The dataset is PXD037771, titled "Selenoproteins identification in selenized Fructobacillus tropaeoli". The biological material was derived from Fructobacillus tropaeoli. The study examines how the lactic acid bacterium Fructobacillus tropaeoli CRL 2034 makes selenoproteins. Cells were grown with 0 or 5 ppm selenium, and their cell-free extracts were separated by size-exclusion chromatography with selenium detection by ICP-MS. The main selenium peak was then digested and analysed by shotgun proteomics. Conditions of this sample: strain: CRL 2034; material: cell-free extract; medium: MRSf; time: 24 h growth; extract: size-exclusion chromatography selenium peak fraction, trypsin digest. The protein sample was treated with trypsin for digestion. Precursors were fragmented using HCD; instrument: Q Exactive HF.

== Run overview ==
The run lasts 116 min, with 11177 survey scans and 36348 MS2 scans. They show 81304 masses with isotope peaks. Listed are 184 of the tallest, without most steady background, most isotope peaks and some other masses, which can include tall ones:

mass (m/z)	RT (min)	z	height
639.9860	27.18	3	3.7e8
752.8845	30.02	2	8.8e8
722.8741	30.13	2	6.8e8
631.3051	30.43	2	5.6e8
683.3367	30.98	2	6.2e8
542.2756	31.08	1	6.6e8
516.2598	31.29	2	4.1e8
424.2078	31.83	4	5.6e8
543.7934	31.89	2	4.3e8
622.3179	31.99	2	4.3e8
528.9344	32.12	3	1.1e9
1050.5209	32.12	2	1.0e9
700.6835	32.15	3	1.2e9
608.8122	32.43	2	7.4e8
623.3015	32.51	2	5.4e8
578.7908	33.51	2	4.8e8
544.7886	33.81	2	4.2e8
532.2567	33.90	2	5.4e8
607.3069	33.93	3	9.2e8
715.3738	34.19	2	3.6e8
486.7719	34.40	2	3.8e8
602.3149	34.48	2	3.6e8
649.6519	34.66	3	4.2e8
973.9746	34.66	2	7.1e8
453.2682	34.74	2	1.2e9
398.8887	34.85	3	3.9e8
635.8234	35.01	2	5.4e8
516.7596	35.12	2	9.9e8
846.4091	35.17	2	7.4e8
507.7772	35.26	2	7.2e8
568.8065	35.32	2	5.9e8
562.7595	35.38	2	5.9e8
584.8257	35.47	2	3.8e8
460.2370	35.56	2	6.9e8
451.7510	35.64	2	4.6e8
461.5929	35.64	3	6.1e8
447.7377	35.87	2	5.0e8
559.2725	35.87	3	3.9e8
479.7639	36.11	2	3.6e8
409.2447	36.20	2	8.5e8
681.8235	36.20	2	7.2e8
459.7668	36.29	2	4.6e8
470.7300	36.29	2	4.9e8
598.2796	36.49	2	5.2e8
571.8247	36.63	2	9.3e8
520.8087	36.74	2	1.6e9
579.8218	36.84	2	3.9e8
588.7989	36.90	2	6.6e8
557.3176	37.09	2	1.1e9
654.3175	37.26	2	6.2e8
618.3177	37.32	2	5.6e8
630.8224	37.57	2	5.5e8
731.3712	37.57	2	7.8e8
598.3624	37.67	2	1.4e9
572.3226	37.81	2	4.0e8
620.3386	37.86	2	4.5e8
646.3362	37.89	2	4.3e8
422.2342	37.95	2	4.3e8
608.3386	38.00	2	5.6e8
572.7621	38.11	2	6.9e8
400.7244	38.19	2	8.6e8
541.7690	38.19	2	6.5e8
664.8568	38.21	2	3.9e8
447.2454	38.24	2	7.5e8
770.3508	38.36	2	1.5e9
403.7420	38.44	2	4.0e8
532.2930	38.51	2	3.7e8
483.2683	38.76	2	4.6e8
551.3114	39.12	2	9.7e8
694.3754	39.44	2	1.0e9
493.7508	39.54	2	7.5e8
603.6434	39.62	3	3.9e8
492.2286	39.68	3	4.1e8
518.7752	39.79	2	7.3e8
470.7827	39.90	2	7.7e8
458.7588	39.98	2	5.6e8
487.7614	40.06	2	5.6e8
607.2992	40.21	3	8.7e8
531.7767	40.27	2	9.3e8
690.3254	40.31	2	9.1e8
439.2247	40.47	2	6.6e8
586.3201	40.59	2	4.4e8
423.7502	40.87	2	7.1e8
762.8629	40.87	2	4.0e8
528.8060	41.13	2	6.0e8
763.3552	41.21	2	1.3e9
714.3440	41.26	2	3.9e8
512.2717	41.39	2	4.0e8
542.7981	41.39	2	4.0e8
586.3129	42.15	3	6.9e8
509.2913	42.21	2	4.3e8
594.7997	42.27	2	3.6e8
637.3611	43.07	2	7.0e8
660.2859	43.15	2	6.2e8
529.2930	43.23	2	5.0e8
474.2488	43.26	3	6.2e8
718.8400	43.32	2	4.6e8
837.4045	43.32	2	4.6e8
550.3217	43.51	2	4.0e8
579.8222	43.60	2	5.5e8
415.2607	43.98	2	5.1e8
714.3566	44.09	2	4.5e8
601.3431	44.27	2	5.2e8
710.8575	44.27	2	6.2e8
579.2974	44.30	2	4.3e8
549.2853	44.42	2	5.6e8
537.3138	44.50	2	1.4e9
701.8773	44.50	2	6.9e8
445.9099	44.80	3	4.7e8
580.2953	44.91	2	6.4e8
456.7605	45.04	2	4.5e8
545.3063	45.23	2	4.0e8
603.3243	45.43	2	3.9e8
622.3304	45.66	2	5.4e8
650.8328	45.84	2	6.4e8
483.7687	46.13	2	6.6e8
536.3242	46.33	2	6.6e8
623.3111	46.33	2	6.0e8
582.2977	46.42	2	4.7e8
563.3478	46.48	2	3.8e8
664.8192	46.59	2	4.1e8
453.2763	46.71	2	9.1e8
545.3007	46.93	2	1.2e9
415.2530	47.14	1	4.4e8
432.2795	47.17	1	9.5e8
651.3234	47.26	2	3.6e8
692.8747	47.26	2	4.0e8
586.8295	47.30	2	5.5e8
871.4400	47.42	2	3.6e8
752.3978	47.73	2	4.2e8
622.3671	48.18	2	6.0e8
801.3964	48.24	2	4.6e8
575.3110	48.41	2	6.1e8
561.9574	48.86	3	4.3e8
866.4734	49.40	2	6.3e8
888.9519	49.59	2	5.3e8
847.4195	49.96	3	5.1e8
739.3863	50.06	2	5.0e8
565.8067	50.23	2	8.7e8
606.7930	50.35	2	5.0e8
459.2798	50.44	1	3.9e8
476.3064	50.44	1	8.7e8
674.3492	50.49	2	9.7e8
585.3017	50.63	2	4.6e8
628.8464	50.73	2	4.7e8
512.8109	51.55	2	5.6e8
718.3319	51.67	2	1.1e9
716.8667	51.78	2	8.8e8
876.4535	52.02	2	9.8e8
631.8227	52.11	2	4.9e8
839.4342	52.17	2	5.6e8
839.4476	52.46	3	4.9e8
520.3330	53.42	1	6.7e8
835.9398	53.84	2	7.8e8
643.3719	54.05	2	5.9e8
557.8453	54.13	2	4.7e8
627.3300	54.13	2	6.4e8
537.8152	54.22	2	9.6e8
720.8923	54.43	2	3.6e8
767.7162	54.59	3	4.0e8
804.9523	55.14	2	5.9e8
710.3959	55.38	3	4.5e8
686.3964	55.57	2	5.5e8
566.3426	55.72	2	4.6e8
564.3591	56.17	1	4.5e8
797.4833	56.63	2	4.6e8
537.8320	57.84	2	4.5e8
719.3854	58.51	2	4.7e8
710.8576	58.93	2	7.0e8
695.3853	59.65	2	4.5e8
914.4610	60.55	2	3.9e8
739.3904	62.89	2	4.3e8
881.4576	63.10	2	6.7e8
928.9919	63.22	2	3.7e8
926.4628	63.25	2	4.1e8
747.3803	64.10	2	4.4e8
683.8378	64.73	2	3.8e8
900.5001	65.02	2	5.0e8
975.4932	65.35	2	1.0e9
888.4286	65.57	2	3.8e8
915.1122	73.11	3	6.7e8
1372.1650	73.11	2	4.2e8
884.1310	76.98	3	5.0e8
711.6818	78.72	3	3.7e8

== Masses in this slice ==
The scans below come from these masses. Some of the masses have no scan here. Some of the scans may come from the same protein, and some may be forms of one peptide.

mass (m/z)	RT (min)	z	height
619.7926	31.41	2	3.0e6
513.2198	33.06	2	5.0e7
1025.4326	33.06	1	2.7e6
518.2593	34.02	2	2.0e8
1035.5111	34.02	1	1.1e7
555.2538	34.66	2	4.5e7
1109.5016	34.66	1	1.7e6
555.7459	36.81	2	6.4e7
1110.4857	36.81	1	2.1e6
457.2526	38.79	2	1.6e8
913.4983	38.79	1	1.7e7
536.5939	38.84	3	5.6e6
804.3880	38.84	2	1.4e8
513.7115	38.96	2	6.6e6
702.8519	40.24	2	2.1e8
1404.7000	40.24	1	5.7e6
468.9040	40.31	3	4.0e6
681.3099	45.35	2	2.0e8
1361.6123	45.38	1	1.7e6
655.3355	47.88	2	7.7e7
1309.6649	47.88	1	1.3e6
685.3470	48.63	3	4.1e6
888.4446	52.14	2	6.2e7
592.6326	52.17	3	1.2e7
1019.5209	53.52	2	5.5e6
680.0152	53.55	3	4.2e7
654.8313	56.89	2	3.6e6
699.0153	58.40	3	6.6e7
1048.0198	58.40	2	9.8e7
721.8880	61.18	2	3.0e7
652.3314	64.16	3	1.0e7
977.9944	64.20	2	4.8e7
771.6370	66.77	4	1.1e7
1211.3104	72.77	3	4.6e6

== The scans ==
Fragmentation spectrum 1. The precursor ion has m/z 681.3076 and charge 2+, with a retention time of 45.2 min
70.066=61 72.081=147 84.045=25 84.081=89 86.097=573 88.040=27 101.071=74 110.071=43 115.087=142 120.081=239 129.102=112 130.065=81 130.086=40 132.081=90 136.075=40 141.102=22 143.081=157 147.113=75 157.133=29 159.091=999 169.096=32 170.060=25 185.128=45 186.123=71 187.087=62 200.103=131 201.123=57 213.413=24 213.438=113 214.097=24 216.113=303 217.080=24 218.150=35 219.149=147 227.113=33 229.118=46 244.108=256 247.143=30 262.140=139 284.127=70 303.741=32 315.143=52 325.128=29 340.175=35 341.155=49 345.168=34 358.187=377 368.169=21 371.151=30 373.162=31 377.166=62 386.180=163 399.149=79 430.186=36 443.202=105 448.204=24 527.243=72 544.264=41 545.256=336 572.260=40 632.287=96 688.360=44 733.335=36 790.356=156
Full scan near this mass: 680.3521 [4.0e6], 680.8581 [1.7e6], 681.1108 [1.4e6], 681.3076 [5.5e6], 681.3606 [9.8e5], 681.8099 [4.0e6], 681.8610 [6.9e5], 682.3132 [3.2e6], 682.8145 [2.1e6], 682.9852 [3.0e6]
Candidate sequences:
* AAGWWGTSPADDK - confident
From: Periplasmic component (OppA) (R53137_KAKDMLNK_01432, A0ABM9N0L3)
Fragment matches:
* 70.07 = immonium P
* 84.08 = immonium K-NH3
* 88.04 = immonium D
* 115.09 = a2
* 129.10 = y1-H2O
* 130.09 = y1-NH3
* 141.10 = int PA-CO
* 143.08 = b2
* 147.11 = y1
* 159.09 = immonium W
* 169.10 = int PA
* 200.10 = b3
* 216.11 = int GW-CO
* 244.11 = int GW
* 262.14 = y2
* 315.14 = int AGW
* 345.17 = int WW-CO
* 358.19 = a4
* 368.17 = b4-H2O
* 373.16 = int WW
* 377.17 = y3
* 386.18 = b4
* 399.15 = int PADD
* 430.19 = int GWW
* 448.20 = y4
* 527.24 = y5-H2O
* 544.26 = a5
* 545.26 = y5
* 572.26 = b5
* 632.29 = y6
* 733.34 = y7
* 790.36 = y8

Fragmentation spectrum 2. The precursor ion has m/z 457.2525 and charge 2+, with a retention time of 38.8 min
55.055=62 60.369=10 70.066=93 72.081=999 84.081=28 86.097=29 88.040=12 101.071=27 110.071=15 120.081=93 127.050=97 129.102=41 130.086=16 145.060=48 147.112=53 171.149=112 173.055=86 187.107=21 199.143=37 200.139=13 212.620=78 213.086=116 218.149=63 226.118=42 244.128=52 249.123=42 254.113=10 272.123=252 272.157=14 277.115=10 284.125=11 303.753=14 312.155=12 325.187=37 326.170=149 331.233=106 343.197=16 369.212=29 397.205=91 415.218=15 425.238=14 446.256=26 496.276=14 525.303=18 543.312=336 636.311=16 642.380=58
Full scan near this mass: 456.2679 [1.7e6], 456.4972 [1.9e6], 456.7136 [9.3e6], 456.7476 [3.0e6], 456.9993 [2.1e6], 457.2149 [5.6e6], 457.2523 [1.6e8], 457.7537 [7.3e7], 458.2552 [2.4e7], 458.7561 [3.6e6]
Candidate sequences:
* GDVVPDLAK - confident
From: Periplasmic component (OppA) (R53137_KAKDMLNK_01432, A0ABM9N0L3)
Fragment matches:
* 70.07 = immonium P
* 72.08 = immonium V
* 84.08 = immonium K-NH3
* 86.10 = immonium L/I
* 88.04 = immonium D
* 129.10 = y1-H2O
* 130.09 = y1-NH3
* 145.06 = a2
* 147.11 = y1
* 171.15 = int VV-CO
* 173.06 = b2
* 199.14 = int VV
* 200.14 = y2-H2O
* 213.09 = int PD
* 218.15 = y2
* 244.13 = a3
* 254.11 = b3-H2O
* 272.12 = b3
* 272.16 = y5++
* 312.16 = int VPD
* 326.17 = int PDL
* 331.23 = y3
* 397.21 = int PDLA
* 425.24 = int VPDL
* 446.26 = y4
* 525.30 = y5-H2O
* 543.31 = y5
* 642.38 = y6

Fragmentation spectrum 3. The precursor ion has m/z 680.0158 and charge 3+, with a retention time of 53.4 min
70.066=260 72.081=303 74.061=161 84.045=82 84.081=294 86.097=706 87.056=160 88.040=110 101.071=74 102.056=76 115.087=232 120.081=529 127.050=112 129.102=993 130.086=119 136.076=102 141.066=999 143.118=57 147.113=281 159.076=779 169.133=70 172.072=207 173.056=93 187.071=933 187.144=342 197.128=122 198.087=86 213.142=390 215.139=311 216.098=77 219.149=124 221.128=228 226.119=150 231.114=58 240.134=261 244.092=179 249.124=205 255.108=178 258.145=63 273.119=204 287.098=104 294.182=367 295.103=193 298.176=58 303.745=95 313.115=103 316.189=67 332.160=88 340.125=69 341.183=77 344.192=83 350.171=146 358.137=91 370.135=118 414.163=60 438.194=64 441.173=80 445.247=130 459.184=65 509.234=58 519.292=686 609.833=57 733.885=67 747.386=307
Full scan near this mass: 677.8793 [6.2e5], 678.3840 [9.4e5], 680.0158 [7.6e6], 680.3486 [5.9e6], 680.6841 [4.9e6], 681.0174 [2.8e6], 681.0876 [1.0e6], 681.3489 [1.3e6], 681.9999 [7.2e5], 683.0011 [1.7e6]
Candidate sequences:
* ADGNTLTFTLEKPMPQFK - confident
From: Periplasmic component (OppA) (R53137_KAKDMLNK_01432, A0ABM9N0L3)
Fragment matches:
* 70.07 = immonium P
* 74.06 = y1++
* 84.05 = immonium E-H2O
* 84.08 = immonium K-NH3
* 86.10 = immonium L/I
* 87.06 = immonium N
* 88.04 = immonium D
* 101.07 = immonium Q
* 102.06 = immonium E
* 120.08 = immonium F
* 129.10 = y1-H2O
* 130.09 = y1-NH3
* 147.11 = y1
* 159.08 = a2
* 172.07 = int GN
* 173.06 = int DG
* 187.07 = b2
* 187.14 = int TL-CO
* 197.13 = int TL-H2O
* 215.14 = int TL
* 216.10 = a3
* 221.13 = int TF-CO
* 226.12 = int PQ
* 231.11 = int TF-H2O
* 240.13 = int EK-H2O
* 244.09 = b3
* 249.12 = int TF
* 255.11 = int GNT-H2O
* 258.15 = int EK
* 273.12 = int GNT
* 287.10 = int DGN
* 294.18 = y2
* 298.18 = int TLT-H2O
* 316.19 = int TLT
* 332.16 = int TFT-H2O
* 340.13 = b4-H2O
* 350.17 = int TFT
* 358.14 = b4
* 441.17 = b5-H2O
* 459.18 = b5
* 519.29 = y4
* 609.83 = y10++
* 733.89 = y12++
* 747.39 = y6

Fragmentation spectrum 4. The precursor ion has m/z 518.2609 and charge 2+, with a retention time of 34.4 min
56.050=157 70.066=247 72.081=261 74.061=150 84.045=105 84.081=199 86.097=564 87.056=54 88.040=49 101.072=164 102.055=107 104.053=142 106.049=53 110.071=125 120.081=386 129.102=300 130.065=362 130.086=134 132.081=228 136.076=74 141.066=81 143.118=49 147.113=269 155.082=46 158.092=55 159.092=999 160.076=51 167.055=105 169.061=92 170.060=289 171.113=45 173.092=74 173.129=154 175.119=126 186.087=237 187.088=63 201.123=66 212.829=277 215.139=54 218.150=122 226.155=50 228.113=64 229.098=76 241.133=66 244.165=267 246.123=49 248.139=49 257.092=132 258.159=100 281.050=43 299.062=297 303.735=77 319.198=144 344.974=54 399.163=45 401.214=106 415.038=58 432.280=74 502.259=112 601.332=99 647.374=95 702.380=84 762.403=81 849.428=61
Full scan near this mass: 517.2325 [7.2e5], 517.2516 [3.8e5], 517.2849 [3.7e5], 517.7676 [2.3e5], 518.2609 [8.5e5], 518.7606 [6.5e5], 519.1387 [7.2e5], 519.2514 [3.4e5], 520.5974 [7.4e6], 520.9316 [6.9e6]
Candidate sequences:
* WSDGSALTAK - confident
From: Periplasmic component (OppA) (R53137_KAKDMLNK_01432, A0ABM9N0L3)
Fragment matches:
* 74.06 = immonium T
* 84.08 = immonium K-NH3
* 86.10 = immonium L/I
* 88.04 = immonium D
* 129.10 = y1-H2O
* 130.09 = y1-NH3
* 147.11 = y1
* 159.09 = immonium W
* 201.12 = y2-NH3
* 218.15 = y2
* 246.12 = a2
* 319.20 = y3
* 432.28 = y4
* 647.37 = y7
* 762.40 = y8
* 849.43 = y9

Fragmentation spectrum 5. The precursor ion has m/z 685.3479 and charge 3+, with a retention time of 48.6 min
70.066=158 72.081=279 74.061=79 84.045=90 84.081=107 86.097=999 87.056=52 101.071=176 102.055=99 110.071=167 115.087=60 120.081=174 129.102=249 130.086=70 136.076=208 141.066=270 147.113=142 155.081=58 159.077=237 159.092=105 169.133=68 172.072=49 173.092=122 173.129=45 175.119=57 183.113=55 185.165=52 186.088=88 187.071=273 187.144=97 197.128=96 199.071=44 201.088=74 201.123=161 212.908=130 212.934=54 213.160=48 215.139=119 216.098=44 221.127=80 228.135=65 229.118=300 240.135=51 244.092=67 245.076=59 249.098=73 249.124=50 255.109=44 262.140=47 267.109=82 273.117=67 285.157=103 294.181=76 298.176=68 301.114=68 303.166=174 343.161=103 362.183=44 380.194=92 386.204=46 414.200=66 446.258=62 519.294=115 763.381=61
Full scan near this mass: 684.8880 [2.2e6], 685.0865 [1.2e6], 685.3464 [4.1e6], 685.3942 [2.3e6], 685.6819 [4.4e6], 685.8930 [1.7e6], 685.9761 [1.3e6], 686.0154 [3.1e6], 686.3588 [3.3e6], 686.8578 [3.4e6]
Compared with scan 3, this peptide measures about 16.00 Da heavier. Shared peaks include that scan's b2, b3, y1, y1++, y2 and y4. Shifted by that mass: that scan's y6 to 763.38.
Candidate sequences:
* ADGNTLTFTLEKPM[Oxidation]PQFK - probable
From: Periplasmic component (OppA) (R53137_KAKDMLNK_01432, A0ABM9N0L3)
Fragment matches:
* 70.07 = immonium P
* 74.06 = y1++
* 84.05 = immonium E-H2O
* 84.08 = immonium K-NH3
* 86.10 = immonium L/I
* 87.06 = immonium N
* 101.07 = immonium Q
* 102.06 = immonium E
* 120.08 = immonium F
* 129.10 = y1-H2O
* 130.09 = y1-NH3
* 147.11 = y1
* 159.08 = a2
* 187.07 = b2
* 216.10 = a3
* 244.09 = b3
* 255.11 = int GNT-H2O
* 273.12 = int GNT
* 294.18 = y2
* 386.20 = int GNTL
* 519.29 = y4
* 763.38 = y6

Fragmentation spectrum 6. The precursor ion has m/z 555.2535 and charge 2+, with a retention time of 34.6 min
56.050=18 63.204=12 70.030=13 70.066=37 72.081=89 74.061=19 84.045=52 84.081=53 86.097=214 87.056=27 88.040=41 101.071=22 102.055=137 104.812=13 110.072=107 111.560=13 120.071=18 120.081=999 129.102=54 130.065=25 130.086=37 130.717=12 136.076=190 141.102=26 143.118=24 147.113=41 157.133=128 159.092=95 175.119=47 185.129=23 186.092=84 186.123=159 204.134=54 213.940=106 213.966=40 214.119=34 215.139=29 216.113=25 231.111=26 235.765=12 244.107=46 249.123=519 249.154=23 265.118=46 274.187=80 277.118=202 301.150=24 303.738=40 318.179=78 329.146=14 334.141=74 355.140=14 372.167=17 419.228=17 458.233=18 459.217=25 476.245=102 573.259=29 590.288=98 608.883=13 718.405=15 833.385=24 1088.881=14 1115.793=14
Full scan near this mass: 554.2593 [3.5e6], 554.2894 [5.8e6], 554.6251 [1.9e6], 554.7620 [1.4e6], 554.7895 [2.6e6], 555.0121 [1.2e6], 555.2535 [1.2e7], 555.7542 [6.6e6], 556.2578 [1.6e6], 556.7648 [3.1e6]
Candidate sequences:
* FEGWNGTNGK - confident
From: Periplasmic component (OppA) (R53137_KAKDMLNK_01432, A0ABM9N0L3)
Fragment matches:
* 74.06 = immonium T
* 84.05 = immonium E-H2O
* 84.08 = immonium K-NH3
* 87.06 = immonium N
* 102.06 = immonium E
* 120.08 = immonium F
* 129.10 = y1-H2O
* 130.09 = y1-NH3
* 147.11 = y1
* 159.09 = immonium W
* 186.12 = y2-H2O
* 204.13 = y2
* 216.11 = int GW-CO
* 244.11 = int GW
* 249.12 = a2
* 277.12 = b2
* 301.15 = y3-NH3
* 318.18 = y3
* 334.14 = b3
* 419.23 = y4
* 458.23 = y5-H2O
* 459.22 = y5-NH3
* 476.25 = y5
* 573.26 = y6-NH3
* 590.29 = y6
* 833.39 = y8

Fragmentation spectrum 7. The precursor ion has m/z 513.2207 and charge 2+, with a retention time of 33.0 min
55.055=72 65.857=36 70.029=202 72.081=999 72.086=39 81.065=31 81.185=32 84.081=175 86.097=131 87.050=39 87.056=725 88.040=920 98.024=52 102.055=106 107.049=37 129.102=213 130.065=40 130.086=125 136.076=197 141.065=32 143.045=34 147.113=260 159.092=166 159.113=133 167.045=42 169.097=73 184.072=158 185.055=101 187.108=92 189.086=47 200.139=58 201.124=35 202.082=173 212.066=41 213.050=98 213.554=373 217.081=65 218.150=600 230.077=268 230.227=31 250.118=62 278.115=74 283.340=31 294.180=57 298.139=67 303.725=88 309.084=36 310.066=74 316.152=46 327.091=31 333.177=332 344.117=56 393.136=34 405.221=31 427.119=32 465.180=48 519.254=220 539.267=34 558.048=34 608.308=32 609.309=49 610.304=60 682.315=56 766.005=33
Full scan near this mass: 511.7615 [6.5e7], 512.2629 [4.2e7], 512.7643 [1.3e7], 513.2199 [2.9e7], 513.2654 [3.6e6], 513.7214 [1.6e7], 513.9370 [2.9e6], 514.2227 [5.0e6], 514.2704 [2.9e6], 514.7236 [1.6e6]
Candidate sequences:
* NDNYWDAK - confident
From: Periplasmic component (OppA) (R53137_KAKDMLNK_01432, A0ABM9N0L3)
Fragment matches:
* 84.08 = immonium K-NH3
* 87.06 = a1
* 88.04 = immonium D
* 129.10 = y1-H2O
* 130.09 = y1-NH3
* 136.08 = immonium Y
* 147.11 = y1
* 159.09 = immonium W
* 200.14 = y2-H2O
* 201.12 = y2-NH3
* 202.08 = a2
* 212.07 = b2-H2O
* 213.05 = b2-NH3
* 218.15 = y2
* 230.08 = b2
* 316.15 = y3-NH3
* 327.09 = b3-NH3
* 333.18 = y3
* 344.12 = b3
* 465.18 = int YWD
* 519.25 = y4
* 682.32 = y5

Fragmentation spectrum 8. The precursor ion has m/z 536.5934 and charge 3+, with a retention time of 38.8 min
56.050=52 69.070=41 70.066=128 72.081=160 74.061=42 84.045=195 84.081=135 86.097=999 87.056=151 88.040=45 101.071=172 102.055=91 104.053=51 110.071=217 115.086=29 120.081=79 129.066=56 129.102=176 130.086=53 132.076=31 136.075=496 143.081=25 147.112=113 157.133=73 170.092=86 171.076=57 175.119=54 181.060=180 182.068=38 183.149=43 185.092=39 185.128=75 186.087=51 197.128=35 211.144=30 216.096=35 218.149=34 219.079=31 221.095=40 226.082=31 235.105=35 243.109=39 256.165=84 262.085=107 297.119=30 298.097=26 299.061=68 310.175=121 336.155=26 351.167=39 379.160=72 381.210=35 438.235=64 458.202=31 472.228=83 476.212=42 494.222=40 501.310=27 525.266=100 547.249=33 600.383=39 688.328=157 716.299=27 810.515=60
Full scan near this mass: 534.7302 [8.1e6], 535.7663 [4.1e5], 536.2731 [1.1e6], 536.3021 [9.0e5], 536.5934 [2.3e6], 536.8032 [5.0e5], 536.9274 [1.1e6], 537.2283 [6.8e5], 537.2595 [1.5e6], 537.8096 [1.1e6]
Candidate sequences:
* YGTTAANQIYSGAYK - confident
From: Periplasmic component (OppA) (R53137_KAKDMLNK_01432, A0ABM9N0L3)
Fragment matches:
* 74.06 = y1++
* 84.05 = immonium Q-NH3
* 84.08 = immonium K-NH3
* 86.10 = immonium L/I
* 87.06 = immonium N
* 101.07 = immonium Q
* 115.09 = int AA-CO
* 129.07 = int GA
* 129.10 = y1-H2O
* 130.09 = y1-NH3
* 136.08 = immonium Y
* 143.08 = int AA
* 147.11 = y1
* 186.09 = int AN
* 216.10 = int SGA
* 221.10 = b2
* 235.11 = int AY
* 243.11 = int NQ
* 310.18 = y2
* 336.16 = y6-NH3++
* 379.16 = int YSGA
* 381.21 = y3
* 438.24 = y4
* 476.21 = b5-H2O
* 494.22 = b5
* 525.27 = y5
* 547.25 = b6-H2O
* 688.33 = y6

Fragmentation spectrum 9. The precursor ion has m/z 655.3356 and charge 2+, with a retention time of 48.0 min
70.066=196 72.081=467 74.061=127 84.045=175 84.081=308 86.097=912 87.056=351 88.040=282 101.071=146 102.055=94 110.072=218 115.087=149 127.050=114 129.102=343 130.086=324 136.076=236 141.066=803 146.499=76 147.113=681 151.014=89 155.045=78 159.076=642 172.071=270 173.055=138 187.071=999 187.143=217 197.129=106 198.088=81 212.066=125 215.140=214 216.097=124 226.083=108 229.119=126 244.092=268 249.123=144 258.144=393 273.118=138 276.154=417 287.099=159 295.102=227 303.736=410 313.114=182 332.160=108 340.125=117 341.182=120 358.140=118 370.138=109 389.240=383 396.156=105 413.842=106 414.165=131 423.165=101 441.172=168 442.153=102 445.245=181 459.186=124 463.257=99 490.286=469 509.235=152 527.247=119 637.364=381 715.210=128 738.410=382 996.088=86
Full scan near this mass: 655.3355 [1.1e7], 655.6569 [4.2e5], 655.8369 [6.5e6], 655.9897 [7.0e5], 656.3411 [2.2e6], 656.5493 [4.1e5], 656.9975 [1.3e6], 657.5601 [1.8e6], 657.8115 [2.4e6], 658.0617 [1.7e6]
Relative to scan 3, the neutral mass is about 728.37 Da lighter. Recurring here: scan 3's b2, b3, b4, b5 and y1.
Candidate sequences:
* ADGNTLTFTLEK - confident
From: Periplasmic component (OppA) (R53137_KAKDMLNK_01432, A0ABM9N0L3)
Fragment matches:
* 74.06 = immonium T
* 84.05 = immonium E-H2O
* 84.08 = immonium K-NH3
* 86.10 = immonium L/I
* 87.06 = immonium N
* 88.04 = immonium D
* 102.06 = immonium E
* 129.10 = y1-H2O
* 130.09 = y1-NH3
* 147.11 = y1
* 159.08 = a2
* 172.07 = int GN
* 173.06 = int DG
* 187.07 = b2
* 187.14 = int TL-CO
* 197.13 = int TL-H2O
* 215.14 = int TL
* 216.10 = a3
* 226.08 = b3-H2O
* 244.09 = b3
* 249.12 = int TF
* 258.14 = y2-H2O
* 273.12 = int GNT
* 276.15 = y2
* 287.10 = int DGN
* 340.13 = b4-H2O
* 358.14 = b4
* 389.24 = y3
* 441.17 = b5-H2O
* 442.15 = b5-NH3
* 459.19 = b5
* 463.26 = int TLTF
* 490.29 = y4
* 637.36 = y5
* 738.41 = y6

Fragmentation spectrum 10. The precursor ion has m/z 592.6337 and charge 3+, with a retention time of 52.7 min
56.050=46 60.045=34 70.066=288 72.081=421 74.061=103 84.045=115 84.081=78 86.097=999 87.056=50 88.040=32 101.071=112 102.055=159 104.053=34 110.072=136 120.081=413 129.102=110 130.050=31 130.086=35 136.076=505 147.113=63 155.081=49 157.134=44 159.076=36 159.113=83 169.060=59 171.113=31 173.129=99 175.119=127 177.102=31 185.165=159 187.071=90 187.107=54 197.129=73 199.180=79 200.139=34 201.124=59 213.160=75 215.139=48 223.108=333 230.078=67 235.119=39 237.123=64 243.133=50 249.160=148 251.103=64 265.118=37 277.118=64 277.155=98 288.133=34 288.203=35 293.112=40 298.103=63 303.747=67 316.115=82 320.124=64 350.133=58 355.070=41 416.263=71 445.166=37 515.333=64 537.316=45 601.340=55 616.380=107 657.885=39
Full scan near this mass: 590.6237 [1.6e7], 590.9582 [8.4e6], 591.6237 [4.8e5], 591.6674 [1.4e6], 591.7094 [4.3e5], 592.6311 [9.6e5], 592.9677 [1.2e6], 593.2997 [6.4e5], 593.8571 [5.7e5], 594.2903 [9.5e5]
Candidate sequences:
* SYSVSSDGLTYTVQLR - probable
From: Periplasmic component (OppA) (R53137_KAKDMLNK_01432, A0ABM9N0L3)
Fragment matches:
* 60.05 = a1
* 72.08 = immonium V
* 74.06 = immonium T
* 84.05 = immonium Q-NH3
* 86.10 = immonium L/I
* 88.04 = immonium D
* 101.07 = immonium Q
* 136.08 = immonium Y
* 159.11 = int SV-CO
* 171.11 = int GL
* 173.13 = int TV-CO
* 175.12 = y1
* 187.11 = int SV
* 197.13 = int LT-H2O
* 201.12 = int TV
* 215.14 = int LT
* 223.11 = a2
* 237.12 = int TY-CO
* 251.10 = b2
* 265.12 = int TY
* 288.20 = y2
* 320.12 = b3-H2O
* 416.26 = y3
* 515.33 = y4
* 616.38 = y5

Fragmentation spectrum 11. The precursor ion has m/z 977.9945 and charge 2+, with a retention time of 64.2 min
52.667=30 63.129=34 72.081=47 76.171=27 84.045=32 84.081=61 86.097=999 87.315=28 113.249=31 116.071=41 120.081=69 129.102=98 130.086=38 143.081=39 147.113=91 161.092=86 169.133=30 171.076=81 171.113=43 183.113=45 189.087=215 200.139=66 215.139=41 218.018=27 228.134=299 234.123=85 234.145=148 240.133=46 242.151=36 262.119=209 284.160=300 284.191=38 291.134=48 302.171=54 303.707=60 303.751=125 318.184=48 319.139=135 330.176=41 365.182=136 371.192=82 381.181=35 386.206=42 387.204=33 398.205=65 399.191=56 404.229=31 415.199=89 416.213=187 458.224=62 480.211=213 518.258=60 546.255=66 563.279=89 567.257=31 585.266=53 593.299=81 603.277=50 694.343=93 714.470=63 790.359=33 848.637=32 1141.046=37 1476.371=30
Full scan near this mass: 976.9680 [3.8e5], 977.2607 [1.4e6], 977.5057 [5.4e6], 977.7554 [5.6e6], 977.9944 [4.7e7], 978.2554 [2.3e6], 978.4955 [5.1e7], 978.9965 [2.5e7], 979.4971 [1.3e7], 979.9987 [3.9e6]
Candidate sequences:
* STLNFGLATDIQTLDMSK - confident
From: Periplasmic component (OppA) (R53137_KAKDMLNK_01432, A0ABM9N0L3)
Fragment matches:
* 84.05 = immonium Q-NH3
* 84.08 = immonium K-NH3
* 86.10 = immonium L/I
* 120.08 = immonium F
* 129.10 = y1-H2O
* 130.09 = y1-NH3
* 147.11 = y1
* 161.09 = a2
* 171.08 = b2-H2O
* 171.11 = int GL
* 189.09 = b2
* 200.14 = int LN-CO
* 215.14 = int TL
* 228.13 = int LN
* 234.12 = int NF-CO
* 234.15 = y2
* 242.15 = int IQ
* 262.12 = int NF
* 284.16 = b3-H2O
* 302.17 = b3
* 318.18 = int FGL
* 319.14 = int NFG
* 365.18 = y3
* 398.21 = b4-H2O
* 399.19 = b4-NH3
* 416.21 = b4
* 458.22 = int TDIQ
* 480.21 = y4
* 546.26 = b5-NH3
* 563.28 = b5
* 593.30 = y5
* 603.28 = b6-NH3
* 694.34 = y6

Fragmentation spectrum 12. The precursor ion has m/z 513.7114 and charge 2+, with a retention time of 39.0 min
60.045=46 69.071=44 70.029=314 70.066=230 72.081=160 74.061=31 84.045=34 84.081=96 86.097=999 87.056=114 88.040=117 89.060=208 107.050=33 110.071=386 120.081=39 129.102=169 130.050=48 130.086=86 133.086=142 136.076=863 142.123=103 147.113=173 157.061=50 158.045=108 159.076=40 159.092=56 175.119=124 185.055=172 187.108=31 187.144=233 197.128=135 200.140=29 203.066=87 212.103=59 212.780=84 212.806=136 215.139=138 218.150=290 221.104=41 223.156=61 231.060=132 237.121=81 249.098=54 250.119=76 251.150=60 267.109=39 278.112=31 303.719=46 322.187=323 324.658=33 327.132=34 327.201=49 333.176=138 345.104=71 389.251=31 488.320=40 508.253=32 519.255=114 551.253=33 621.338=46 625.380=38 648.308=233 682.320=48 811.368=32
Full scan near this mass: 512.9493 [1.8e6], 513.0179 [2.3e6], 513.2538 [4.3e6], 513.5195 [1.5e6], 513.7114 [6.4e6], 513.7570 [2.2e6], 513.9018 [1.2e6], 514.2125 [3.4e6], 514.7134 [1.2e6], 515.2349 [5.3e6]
Compared with scan 7, the neutral mass is about 0.98 Da heavier. Shared peaks include that scan's y1, y2, y3, y4 and y5. Shifted by that mass: that scan's b2 to 231.06, b3 to 345.10.
Candidate sequences:
* N[Deamidated]DNYWDAK - confident
From: Periplasmic component (OppA) (R53137_KAKDMLNK_01432, A0ABM9N0L3)
Fragment matches:
* 84.08 = immonium K-NH3
* 87.06 = immonium N
* 88.04 = a1
* 129.10 = y1-H2O
* 130.09 = y1-NH3
* 136.08 = immonium Y
* 147.11 = y1
* 159.09 = immonium W
* 200.14 = y2-H2O
* 203.07 = a2
* 218.15 = y2
* 231.06 = b2
* 333.18 = y3
* 345.10 = b3
* 519.26 = y4
* 682.32 = y5

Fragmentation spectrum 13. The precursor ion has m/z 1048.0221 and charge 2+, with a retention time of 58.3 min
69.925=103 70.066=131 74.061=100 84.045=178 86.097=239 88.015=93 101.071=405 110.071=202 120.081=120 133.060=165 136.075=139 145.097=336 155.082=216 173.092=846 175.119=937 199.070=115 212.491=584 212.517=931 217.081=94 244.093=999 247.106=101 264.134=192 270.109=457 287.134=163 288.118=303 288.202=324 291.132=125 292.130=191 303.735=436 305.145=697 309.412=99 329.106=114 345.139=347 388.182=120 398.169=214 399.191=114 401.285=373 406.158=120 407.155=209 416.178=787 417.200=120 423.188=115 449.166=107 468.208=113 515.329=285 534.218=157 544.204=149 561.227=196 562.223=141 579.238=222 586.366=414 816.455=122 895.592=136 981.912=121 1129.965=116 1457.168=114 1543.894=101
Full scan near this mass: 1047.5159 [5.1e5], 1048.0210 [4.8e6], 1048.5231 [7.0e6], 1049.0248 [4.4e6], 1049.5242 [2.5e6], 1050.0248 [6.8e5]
Candidate sequences:
* ATDQYSDTILGNTEANLLR - confident
From: Periplasmic component (OppA) (R53137_KAKDMLNK_01432, A0ABM9N0L3)
Fragment matches:
* 74.06 = immonium T
* 84.05 = immonium E-H2O
* 86.10 = immonium L/I
* 101.07 = immonium Q
* 136.08 = immonium Y
* 145.10 = a2
* 155.08 = b2-H2O
* 173.09 = b2
* 175.12 = y1
* 199.07 = int TD-H2O
* 217.08 = int TD
* 244.09 = int DQ
* 264.13 = int QY-CO
* 270.11 = b3-H2O
* 288.12 = b3
* 288.20 = y2
* 292.13 = int QY
* 345.14 = int TDQ
* 388.18 = a4
* 398.17 = b4-H2O
* 401.29 = y3
* 407.16 = int DQY
* 416.18 = b4
* 417.20 = int SDTI
* 515.33 = y4
* 561.23 = b5-H2O
* 579.24 = b5
* 586.37 = y5
* 816.46 = y7

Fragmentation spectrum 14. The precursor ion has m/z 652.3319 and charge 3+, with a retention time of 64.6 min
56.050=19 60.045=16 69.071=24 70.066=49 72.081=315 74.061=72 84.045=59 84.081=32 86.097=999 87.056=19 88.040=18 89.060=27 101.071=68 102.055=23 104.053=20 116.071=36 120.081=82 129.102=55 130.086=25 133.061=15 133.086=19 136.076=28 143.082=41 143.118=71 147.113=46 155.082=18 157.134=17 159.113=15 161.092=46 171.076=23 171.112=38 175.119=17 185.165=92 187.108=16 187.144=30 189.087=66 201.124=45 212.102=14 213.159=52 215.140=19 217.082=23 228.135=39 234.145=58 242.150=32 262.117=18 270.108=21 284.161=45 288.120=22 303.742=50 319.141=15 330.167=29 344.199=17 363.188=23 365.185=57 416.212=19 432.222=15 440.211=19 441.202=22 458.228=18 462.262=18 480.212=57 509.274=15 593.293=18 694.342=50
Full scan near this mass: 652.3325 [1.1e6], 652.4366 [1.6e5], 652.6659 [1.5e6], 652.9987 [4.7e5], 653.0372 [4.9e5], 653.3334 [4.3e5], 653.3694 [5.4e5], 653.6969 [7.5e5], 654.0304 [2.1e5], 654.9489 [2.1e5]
The same neutral mass as scan 11, in a different charge state and at about the same time. The peaks in common include scan 11's b2, b4, y1, y2, y3, y4, y5 and y6.
Candidate sequences:
* STLNFGLATDIQTLDMSK - probable
From: Periplasmic component (OppA) (R53137_KAKDMLNK_01432, A0ABM9N0L3)
Fragment matches:
* 60.05 = a1
* 74.06 = y1++
* 84.05 = immonium Q-NH3
* 84.08 = immonium K-NH3
* 86.10 = immonium L/I
* 87.06 = immonium N
* 88.04 = immonium D
* 101.07 = immonium Q
* 104.05 = immonium M
* 120.08 = immonium F
* 129.10 = y1-H2O
* 130.09 = y1-NH3
* 143.12 = int GL-CO
* 147.11 = y1
* 161.09 = a2
* 171.08 = b2-H2O
* 171.11 = int GL
* 187.14 = int TL-CO
* 189.09 = b2
* 215.14 = int TL
* 217.08 = int TD
* 228.14 = int LN
* 234.15 = y2
* 242.15 = int IQ
* 262.12 = int NF
* 270.11 = int ATD-H2O
* 284.16 = b3-H2O
* 288.12 = int ATD
* 319.14 = int NFG
* 330.17 = int TDI
* 365.19 = y3
* 416.21 = b4
* 432.22 = int LNFG
* 480.21 = y4
* 593.29 = y5
* 694.34 = y6

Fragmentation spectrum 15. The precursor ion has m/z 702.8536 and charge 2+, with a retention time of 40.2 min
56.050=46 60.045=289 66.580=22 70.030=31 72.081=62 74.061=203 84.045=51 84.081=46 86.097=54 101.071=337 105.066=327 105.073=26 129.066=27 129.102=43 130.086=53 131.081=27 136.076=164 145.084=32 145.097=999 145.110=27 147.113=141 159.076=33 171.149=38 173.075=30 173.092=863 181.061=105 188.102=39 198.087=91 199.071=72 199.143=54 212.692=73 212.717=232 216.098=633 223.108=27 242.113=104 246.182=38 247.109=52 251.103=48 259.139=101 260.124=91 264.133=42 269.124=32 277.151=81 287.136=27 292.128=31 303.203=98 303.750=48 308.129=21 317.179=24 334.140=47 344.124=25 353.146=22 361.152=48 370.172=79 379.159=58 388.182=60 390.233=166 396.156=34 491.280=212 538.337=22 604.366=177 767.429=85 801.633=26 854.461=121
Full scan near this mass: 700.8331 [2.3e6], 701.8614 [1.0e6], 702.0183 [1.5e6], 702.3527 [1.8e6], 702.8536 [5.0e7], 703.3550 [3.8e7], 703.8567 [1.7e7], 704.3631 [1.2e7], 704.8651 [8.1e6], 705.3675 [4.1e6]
Candidate sequences:
* TASQYSYLTSGVK - confident
From: Periplasmic component (OppA) (R53137_KAKDMLNK_01432, A0ABM9N0L3)
Fragment matches:
* 60.05 = immonium S
* 72.08 = immonium V
* 74.06 = a1
* 84.05 = immonium Q-NH3
* 84.08 = immonium K-NH3
* 86.10 = immonium L/I
* 101.07 = immonium Q
* 129.10 = y1-H2O
* 130.09 = y1-NH3
* 131.08 = int AS-CO
* 136.08 = immonium Y
* 145.10 = a2
* 147.11 = y1
* 159.08 = int AS
* 173.09 = b2
* 188.10 = int SQ-CO
* 198.09 = int SQ-H2O
* 216.10 = int SQ
* 223.11 = int YS-CO
* 242.11 = b3-H2O
* 246.18 = y2
* 251.10 = int YS
* 260.12 = b3
* 264.13 = int QY-CO
* 269.12 = int ASQ-H2O
* 287.14 = int ASQ
* 292.13 = int QY
* 303.20 = y3
* 361.15 = int SQY-H2O
* 370.17 = b4-H2O
* 379.16 = int SQY
* 388.18 = b4
* 390.23 = y4
* 491.28 = y5
* 604.37 = y6
* 767.43 = y7
* 854.46 = y8

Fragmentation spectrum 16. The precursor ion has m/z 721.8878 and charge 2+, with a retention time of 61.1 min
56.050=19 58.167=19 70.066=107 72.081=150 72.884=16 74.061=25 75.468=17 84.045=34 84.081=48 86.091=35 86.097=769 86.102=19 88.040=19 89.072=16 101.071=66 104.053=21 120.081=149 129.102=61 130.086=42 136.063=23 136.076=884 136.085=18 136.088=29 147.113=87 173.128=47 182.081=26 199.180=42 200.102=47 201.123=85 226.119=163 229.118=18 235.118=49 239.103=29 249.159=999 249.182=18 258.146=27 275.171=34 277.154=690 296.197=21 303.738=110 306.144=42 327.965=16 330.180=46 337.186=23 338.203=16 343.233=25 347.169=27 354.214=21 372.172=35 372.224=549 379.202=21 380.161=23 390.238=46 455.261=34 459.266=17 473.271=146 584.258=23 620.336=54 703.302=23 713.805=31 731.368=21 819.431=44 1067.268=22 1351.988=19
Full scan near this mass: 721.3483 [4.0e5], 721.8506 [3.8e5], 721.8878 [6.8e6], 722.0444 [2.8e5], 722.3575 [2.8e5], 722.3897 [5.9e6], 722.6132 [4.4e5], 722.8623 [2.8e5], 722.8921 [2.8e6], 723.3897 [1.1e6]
Candidate sequences:
* YLLSFAQFTPQK - confident
From: Periplasmic component (OppA) (R53137_KAKDMLNK_01432, A0ABM9N0L3)
Fragment matches:
* 70.07 = immonium P
* 74.06 = immonium T
* 84.05 = immonium Q-NH3
* 84.08 = immonium K-NH3
* 86.10 = immonium L/I
* 101.07 = immonium Q
* 120.08 = immonium F
* 129.10 = y1-H2O
* 130.09 = y1-NH3
* 136.08 = immonium Y
* 147.11 = y1
* 173.13 = int LS-CO
* 200.10 = int AQ
* 201.12 = int LS
* 226.12 = int PQ
* 249.16 = a2
* 258.15 = y2-NH3
* 275.17 = y2
* 277.15 = b2
* 306.14 = int SFA
* 347.17 = int FAQ
* 354.21 = y3-H2O
* 372.22 = y3
* 390.24 = b3
* 455.26 = y4-H2O
* 473.27 = y4
* 620.34 = y5
* 731.37 = y6-NH3
* 819.43 = y7

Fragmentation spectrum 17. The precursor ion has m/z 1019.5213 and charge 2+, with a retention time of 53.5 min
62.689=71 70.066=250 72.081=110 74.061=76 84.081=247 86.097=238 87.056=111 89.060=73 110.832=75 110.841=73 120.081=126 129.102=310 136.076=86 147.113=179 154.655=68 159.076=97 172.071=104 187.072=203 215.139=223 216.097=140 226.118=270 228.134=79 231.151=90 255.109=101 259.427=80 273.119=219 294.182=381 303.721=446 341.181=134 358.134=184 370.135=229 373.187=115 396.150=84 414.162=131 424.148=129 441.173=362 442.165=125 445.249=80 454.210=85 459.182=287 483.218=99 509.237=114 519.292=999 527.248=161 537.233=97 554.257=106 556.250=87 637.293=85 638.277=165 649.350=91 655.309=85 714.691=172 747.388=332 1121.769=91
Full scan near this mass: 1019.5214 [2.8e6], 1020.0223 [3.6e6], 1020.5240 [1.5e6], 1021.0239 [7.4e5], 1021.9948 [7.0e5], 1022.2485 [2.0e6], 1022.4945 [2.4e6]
Same neutral mass as scan 3, at another charge and at about the same time. The peaks in common include that scan's b2, b4, b5, y1, y2, y4 and y6.
Candidate sequences:
* ADGNTLTFTLEKPMPQFK - probable
From: Periplasmic component (OppA) (R53137_KAKDMLNK_01432, A0ABM9N0L3)
Fragment matches:
* 70.07 = immonium P
* 74.06 = immonium T
* 84.08 = immonium K-NH3
* 86.10 = immonium L/I
* 87.06 = immonium N
* 120.08 = immonium F
* 129.10 = y1-H2O
* 147.11 = y1
* 159.08 = a2
* 172.07 = int GN
* 187.07 = b2
* 215.14 = int TL
* 216.10 = a3
* 226.12 = int PQ
* 255.11 = int GNT-H2O
* 273.12 = int GNT
* 294.18 = y2
* 358.13 = b4
* 373.19 = int PQF
* 441.17 = b5-H2O
* 454.21 = int PMPQ
* 459.18 = b5
* 519.29 = y4
* 554.26 = b6-H2O
* 655.31 = b7-H2O
* 747.39 = y6

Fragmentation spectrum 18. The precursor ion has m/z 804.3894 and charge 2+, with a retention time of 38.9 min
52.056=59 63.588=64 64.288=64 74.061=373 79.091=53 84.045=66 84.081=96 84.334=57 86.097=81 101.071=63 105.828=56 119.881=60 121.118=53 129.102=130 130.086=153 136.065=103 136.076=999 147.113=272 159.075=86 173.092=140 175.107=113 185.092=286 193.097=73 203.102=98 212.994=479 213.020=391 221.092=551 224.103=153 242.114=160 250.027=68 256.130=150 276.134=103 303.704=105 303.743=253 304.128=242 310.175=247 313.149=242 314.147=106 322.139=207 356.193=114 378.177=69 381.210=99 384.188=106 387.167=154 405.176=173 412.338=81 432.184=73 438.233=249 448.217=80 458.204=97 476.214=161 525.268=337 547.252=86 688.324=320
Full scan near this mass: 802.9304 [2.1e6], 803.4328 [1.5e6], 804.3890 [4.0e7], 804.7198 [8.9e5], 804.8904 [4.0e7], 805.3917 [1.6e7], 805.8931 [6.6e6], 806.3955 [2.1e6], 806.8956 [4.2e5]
The same neutral mass as scan 8, at another charge and at about the same time. Recurring here: that scan's b2, y1, y2, y3, y4, y5 and y6.
Candidate sequences:
* YGTTAANQIYSGAYK - confident
From: Periplasmic component (OppA) (R53137_KAKDMLNK_01432, A0ABM9N0L3)
Fragment matches:
* 74.06 = immonium T
* 84.05 = immonium Q-NH3
* 84.08 = immonium K-NH3
* 86.10 = immonium L/I
* 101.07 = immonium Q
* 129.10 = y1-H2O
* 130.09 = y1-NH3
* 136.08 = immonium Y
* 147.11 = y1
* 159.08 = int GT
* 173.09 = int TA
* 175.11 = int TT-CO
* 185.09 = int TT-H2O
* 193.10 = a2
* 203.10 = int TT
* 221.09 = b2
* 304.13 = b3-H2O
* 310.18 = y2
* 314.15 = int ANQ
* 322.14 = b3
* 356.19 = int NQI
* 381.21 = y3
* 405.18 = b4-H2O
* 438.23 = y4
* 476.21 = b5-H2O
* 525.27 = y5
* 547.25 = b6-H2O
* 688.32 = y6

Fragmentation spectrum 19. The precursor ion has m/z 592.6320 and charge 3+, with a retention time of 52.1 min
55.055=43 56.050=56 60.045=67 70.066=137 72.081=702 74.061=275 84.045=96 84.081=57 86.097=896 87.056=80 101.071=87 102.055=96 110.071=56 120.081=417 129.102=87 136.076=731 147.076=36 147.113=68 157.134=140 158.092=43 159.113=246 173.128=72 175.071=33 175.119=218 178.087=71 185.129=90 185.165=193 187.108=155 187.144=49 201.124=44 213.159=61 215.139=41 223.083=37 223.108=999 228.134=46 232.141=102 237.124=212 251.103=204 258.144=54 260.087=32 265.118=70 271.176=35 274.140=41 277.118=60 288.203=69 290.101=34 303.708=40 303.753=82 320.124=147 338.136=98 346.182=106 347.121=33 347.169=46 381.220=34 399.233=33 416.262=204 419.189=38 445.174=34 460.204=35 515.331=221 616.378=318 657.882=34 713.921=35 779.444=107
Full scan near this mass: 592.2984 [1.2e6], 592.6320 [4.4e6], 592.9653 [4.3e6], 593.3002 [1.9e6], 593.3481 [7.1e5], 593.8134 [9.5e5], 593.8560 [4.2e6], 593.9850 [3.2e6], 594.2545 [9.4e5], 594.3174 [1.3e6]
The same precursor as scan 10. Shared peaks include scan 10's b2, y1, y2, y3, y4 and y5.
Candidate sequences:
* SYSVSSDGLTYTVQLR - confident
From: Periplasmic component (OppA) (R53137_KAKDMLNK_01432, A0ABM9N0L3)
Fragment matches:
* 60.05 = a1
* 72.08 = immonium V
* 74.06 = immonium T
* 84.05 = immonium Q-NH3
* 86.10 = immonium L/I
* 101.07 = immonium Q
* 136.08 = immonium Y
* 147.08 = int SS-CO
* 158.09 = y1-NH3
* 159.11 = int SV-CO
* 173.13 = int TV-CO
* 175.07 = int SS
* 175.12 = y1
* 187.11 = int SV
* 187.14 = int LT-CO
* 201.12 = int TV
* 215.14 = int LT
* 223.11 = a2
* 228.13 = int VQ
* 237.12 = int TY-CO
* 251.10 = b2
* 260.09 = int SDG
* 265.12 = int TY
* 271.18 = y2-NH3
* 274.14 = int SVS
* 288.20 = y2
* 290.10 = int SSD
* 320.12 = b3-H2O
* 338.14 = b3
* 347.12 = int SSDG
* 381.22 = y6-H2O++
* 399.23 = y3-NH3
* 416.26 = y3
* 419.19 = b4-H2O
* 515.33 = y4
* 616.38 = y5
* 779.44 = y6

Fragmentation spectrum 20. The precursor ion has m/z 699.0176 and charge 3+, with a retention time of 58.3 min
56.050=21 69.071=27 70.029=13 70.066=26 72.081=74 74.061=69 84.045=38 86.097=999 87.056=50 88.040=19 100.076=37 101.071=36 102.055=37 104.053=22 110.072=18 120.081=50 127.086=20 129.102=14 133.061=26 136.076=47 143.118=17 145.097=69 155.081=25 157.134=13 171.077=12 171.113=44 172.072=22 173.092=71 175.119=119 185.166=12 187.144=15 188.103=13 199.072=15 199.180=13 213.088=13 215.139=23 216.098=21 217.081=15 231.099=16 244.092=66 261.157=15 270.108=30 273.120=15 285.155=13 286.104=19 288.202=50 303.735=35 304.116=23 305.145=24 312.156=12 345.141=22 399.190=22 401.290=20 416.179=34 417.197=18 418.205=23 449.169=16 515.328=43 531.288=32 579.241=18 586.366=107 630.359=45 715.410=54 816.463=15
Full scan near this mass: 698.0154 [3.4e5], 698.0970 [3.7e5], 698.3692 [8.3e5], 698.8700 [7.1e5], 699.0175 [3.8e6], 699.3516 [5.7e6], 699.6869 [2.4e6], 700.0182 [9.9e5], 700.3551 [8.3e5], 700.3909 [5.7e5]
Same neutral mass as scan 13, at another charge and at about the same time. The peaks in common include that scan's b4, b5, y1, y2, y3, y4, y5 and y7.
Candidate sequences:
* ATDQYSDTILGNTEANLLR - confident
From: Periplasmic component (OppA) (R53137_KAKDMLNK_01432, A0ABM9N0L3)
Fragment matches:
* 74.06 = immonium T
* 84.05 = immonium E-H2O
* 86.10 = immonium L/I
* 87.06 = immonium N
* 88.04 = immonium D
* 101.07 = immonium Q
* 102.06 = immonium E
* 136.08 = immonium Y
* 143.12 = int LG-CO
* 145.10 = a2
* 155.08 = b2-H2O
* 171.11 = int LG
* 172.07 = int GN
* 173.09 = b2
* 175.12 = y1
* 187.14 = int TI-CO
* 188.10 = int NT-CO
* 199.07 = int TD-H2O
* 213.09 = int TE-H2O
* 215.14 = int TI
* 216.10 = int NT
* 217.08 = int TD
* 231.10 = int TE
* 244.09 = int DQ
* 270.11 = b3-H2O
* 273.12 = int GNT
* 285.16 = int LGN
* 286.10 = int SDT-H2O
* 288.20 = y2
* 304.12 = int SDT
* 345.14 = int TDQ
* 401.29 = y3
* 416.18 = b4
* 417.20 = int SDTI
* 515.33 = y4
* 579.24 = b5
* 586.37 = y5
* 715.41 = y6
* 816.46 = y7

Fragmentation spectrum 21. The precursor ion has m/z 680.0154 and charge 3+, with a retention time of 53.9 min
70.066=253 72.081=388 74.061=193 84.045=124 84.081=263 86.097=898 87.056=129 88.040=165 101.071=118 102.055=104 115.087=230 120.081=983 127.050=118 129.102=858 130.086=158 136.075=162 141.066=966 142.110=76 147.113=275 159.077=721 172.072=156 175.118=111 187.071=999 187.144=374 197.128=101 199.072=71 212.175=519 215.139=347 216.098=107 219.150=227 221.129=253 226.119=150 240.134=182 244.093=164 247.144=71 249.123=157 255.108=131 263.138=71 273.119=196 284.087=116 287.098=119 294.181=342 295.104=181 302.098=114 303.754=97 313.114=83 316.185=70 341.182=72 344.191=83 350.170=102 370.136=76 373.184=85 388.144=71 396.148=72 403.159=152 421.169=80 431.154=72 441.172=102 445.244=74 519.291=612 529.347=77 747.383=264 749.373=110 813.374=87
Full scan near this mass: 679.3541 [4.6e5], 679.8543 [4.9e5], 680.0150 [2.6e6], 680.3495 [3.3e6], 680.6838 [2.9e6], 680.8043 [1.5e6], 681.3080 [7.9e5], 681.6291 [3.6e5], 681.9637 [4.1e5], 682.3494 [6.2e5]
Same precursor as scan 3 and at about the same time. The peaks in common include scan 3's b2, b3, y1, y1++, y2, y4 and y6.
Candidate sequences:
* ADGNTLTFTLEKPMPQFK - probable
From: Periplasmic component (OppA) (R53137_KAKDMLNK_01432, A0ABM9N0L3)
Fragment matches:
* 70.07 = immonium P
* 74.06 = y1++
* 84.05 = immonium E-H2O
* 84.08 = immonium K-NH3
* 86.10 = immonium L/I
* 87.06 = immonium N
* 88.04 = immonium D
* 101.07 = immonium Q
* 102.06 = immonium E
* 120.08 = immonium F
* 129.10 = y1-H2O
* 130.09 = y1-NH3
* 147.11 = y1
* 159.08 = a2
* 172.07 = int GN
* 187.07 = b2
* 187.14 = int TL-CO
* 197.13 = int TL-H2O
* 215.14 = int TL
* 216.10 = a3
* 221.13 = int TF-CO
* 226.12 = int PQ
* 244.09 = b3
* 249.12 = int TF
* 255.11 = int GNT-H2O
* 273.12 = int GNT
* 287.10 = int DGN
* 294.18 = y2
* 316.19 = int TLT
* 350.17 = int TFT
* 373.18 = int PQF
* 388.14 = int DGNT
* 441.17 = b5-H2O
* 519.29 = y4
* 747.38 = y6

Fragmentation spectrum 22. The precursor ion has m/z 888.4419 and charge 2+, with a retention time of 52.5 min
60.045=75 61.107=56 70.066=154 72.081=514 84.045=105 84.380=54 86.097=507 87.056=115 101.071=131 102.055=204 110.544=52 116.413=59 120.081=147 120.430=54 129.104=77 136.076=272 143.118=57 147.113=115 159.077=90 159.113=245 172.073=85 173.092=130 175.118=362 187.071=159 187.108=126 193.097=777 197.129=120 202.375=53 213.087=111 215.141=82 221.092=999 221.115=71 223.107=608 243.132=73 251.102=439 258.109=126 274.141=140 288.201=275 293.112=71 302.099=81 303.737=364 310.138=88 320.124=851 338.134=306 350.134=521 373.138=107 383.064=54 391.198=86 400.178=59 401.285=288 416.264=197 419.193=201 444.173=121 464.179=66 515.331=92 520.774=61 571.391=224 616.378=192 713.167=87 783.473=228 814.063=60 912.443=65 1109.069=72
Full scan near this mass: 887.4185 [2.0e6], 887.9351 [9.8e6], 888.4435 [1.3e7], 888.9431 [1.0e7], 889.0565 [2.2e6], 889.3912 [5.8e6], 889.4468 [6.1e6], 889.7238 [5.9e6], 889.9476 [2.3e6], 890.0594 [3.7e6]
The same neutral mass as scan 19, at another charge and at about the same time. The peaks in common include that scan's b2, b3, y1, y2, y3, y4 and y5.
Candidate sequences:
* SYSVSSDGLTYTVQLR - probable
From: Periplasmic component (OppA) (R53137_KAKDMLNK_01432, A0ABM9N0L3)
Fragment matches:
* 60.05 = a1
* 72.08 = immonium V
* 84.05 = immonium Q-NH3
* 86.10 = immonium L/I
* 101.07 = immonium Q
* 136.08 = immonium Y
* 159.11 = int SV-CO
* 175.12 = y1
* 187.11 = int SV
* 197.13 = int LT-H2O
* 215.14 = int LT
* 223.11 = a2
* 251.10 = b2
* 274.14 = int SVS
* 288.20 = y2
* 310.14 = a3
* 320.12 = b3-H2O
* 338.13 = b3
* 416.26 = y3
* 419.19 = b4-H2O
* 515.33 = y4
* 616.38 = y5

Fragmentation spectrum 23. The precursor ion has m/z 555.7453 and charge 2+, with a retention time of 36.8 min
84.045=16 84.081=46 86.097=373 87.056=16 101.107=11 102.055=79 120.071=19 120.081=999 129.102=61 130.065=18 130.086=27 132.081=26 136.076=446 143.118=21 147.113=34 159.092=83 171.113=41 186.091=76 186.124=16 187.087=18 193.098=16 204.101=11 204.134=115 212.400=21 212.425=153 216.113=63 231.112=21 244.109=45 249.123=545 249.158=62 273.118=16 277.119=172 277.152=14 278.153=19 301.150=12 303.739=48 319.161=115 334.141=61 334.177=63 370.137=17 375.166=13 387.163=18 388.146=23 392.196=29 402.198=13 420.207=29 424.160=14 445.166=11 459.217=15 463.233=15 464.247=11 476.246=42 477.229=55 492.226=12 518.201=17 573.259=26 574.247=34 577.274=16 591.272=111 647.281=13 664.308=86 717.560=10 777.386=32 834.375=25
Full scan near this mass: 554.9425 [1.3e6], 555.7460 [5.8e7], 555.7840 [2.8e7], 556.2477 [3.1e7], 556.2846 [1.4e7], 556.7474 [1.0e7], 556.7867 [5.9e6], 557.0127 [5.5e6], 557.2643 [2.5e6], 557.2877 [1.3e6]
Against scan 6, this peptide measures about 0.98 Da heavier. The peaks in common include scan 6's b2, b3, y1 and y2. Shifted by that mass: that scan's y3 to 319.16, y4 to 420.21, y5 to 477.23, y6 to 591.27, y8 to 834.38.
Candidate sequences:
* FEGWNGTN[Deamidated]GK - confident
From: Periplasmic component (OppA) (R53137_KAKDMLNK_01432, A0ABM9N0L3)
Fragment matches:
* 84.05 = immonium E-H2O
* 84.08 = immonium K-NH3
* 87.06 = immonium N
* 101.11 = immonium K
* 102.06 = immonium E
* 120.08 = immonium F
* 129.10 = y1-H2O
* 130.09 = y1-NH3
* 147.11 = y1
* 159.09 = immonium W
* 186.12 = y2-H2O
* 204.13 = y2
* 216.11 = int GW-CO
* 244.11 = int GW
* 249.12 = a2
* 273.12 = int NGT
* 277.12 = b2
* 301.15 = y3-H2O
* 319.16 = y3
* 334.14 = b3
* 388.15 = int NGTN[Deamidated]
* 402.20 = y4-H2O
* 420.21 = y4
* 459.22 = y5-H2O
* 477.23 = y5
* 573.26 = y6-H2O
* 574.25 = y6-NH3
* 591.27 = y6
* 834.38 = y8

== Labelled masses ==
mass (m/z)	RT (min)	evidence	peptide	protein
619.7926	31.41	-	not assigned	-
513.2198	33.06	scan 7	NDNYWDAK	Periplasmic component (OppA) (A0ABM9N0L3)
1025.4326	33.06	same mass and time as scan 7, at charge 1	NDNYWDAK	Periplasmic component (OppA) (A0ABM9N0L3)
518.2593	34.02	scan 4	WSDGSALTAK	Periplasmic component (OppA) (A0ABM9N0L3)
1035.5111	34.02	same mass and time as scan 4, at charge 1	WSDGSALTAK	Periplasmic component (OppA) (A0ABM9N0L3)
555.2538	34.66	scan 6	FEGWNGTNGK	Periplasmic component (OppA) (A0ABM9N0L3)
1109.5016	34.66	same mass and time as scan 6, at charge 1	FEGWNGTNGK	Periplasmic component (OppA) (A0ABM9N0L3)
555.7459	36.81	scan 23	FEGWNGTN[Deamidated]GK	Periplasmic component (OppA) (A0ABM9N0L3)
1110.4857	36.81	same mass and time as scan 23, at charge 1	FEGWNGTN[Deamidated]GK	Periplasmic component (OppA) (A0ABM9N0L3)
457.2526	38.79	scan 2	GDVVPDLAK	Periplasmic component (OppA) (A0ABM9N0L3)
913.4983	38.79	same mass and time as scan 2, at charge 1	GDVVPDLAK	Periplasmic component (OppA) (A0ABM9N0L3)
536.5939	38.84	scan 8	YGTTAANQIYSGAYK	Periplasmic component (OppA) (A0ABM9N0L3)
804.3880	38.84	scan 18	YGTTAANQIYSGAYK	Periplasmic component (OppA) (A0ABM9N0L3)
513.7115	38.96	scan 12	N[Deamidated]DNYWDAK	Periplasmic component (OppA) (A0ABM9N0L3)
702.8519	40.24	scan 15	TASQYSYLTSGVK	Periplasmic component (OppA) (A0ABM9N0L3)
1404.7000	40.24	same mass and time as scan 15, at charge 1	TASQYSYLTSGVK	Periplasmic component (OppA) (A0ABM9N0L3)
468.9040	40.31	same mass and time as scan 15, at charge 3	TASQYSYLTSGVK	Periplasmic component (OppA) (A0ABM9N0L3)
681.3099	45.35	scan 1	AAGWWGTSPADDK	Periplasmic component (OppA) (A0ABM9N0L3)
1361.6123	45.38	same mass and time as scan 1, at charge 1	AAGWWGTSPADDK	Periplasmic component (OppA) (A0ABM9N0L3)
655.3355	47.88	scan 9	ADGNTLTFTLEK	Periplasmic component (OppA) (A0ABM9N0L3)
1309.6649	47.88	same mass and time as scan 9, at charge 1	ADGNTLTFTLEK	Periplasmic component (OppA) (A0ABM9N0L3)
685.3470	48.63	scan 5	ADGNTLTFTLEKPM[Oxidation]PQFK	Periplasmic component (OppA) (A0ABM9N0L3)
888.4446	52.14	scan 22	SYSVSSDGLTYTVQLR	Periplasmic component (OppA) (A0ABM9N0L3)
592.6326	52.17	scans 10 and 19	SYSVSSDGLTYTVQLR	Periplasmic component (OppA) (A0ABM9N0L3)
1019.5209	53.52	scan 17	ADGNTLTFTLEKPMPQFK	Periplasmic component (OppA) (A0ABM9N0L3)
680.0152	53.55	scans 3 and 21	ADGNTLTFTLEKPMPQFK	Periplasmic component (OppA) (A0ABM9N0L3)
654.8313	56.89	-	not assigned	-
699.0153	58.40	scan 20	ATDQYSDTILGNTEANLLR	Periplasmic component (OppA) (A0ABM9N0L3)
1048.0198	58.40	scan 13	ATDQYSDTILGNTEANLLR	Periplasmic component (OppA) (A0ABM9N0L3)
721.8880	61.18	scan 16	YLLSFAQFTPQK	Periplasmic component (OppA) (A0ABM9N0L3)
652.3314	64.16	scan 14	STLNFGLATDIQTLDMSK	Periplasmic component (OppA) (A0ABM9N0L3)
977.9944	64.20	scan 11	STLNFGLATDIQTLDMSK	Periplasmic component (OppA) (A0ABM9N0L3)
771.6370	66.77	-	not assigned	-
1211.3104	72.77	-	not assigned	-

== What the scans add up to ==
- Scans 1, 2, 3, 4, 5, 6, 7, 8, 9, 10, 11, 12, 13, 14, 15, 16, 17, 18, 19, 20, 21, 22 and 23: 13 peptides of Periplasmic component (OppA) (R53137_KAKDMLNK_01432, A0ABM9N0L3). These scans cover residues 23-72, 77-101, 106-115, 129-141, 160-189, 200-224 and 230-237 of its 546 residues.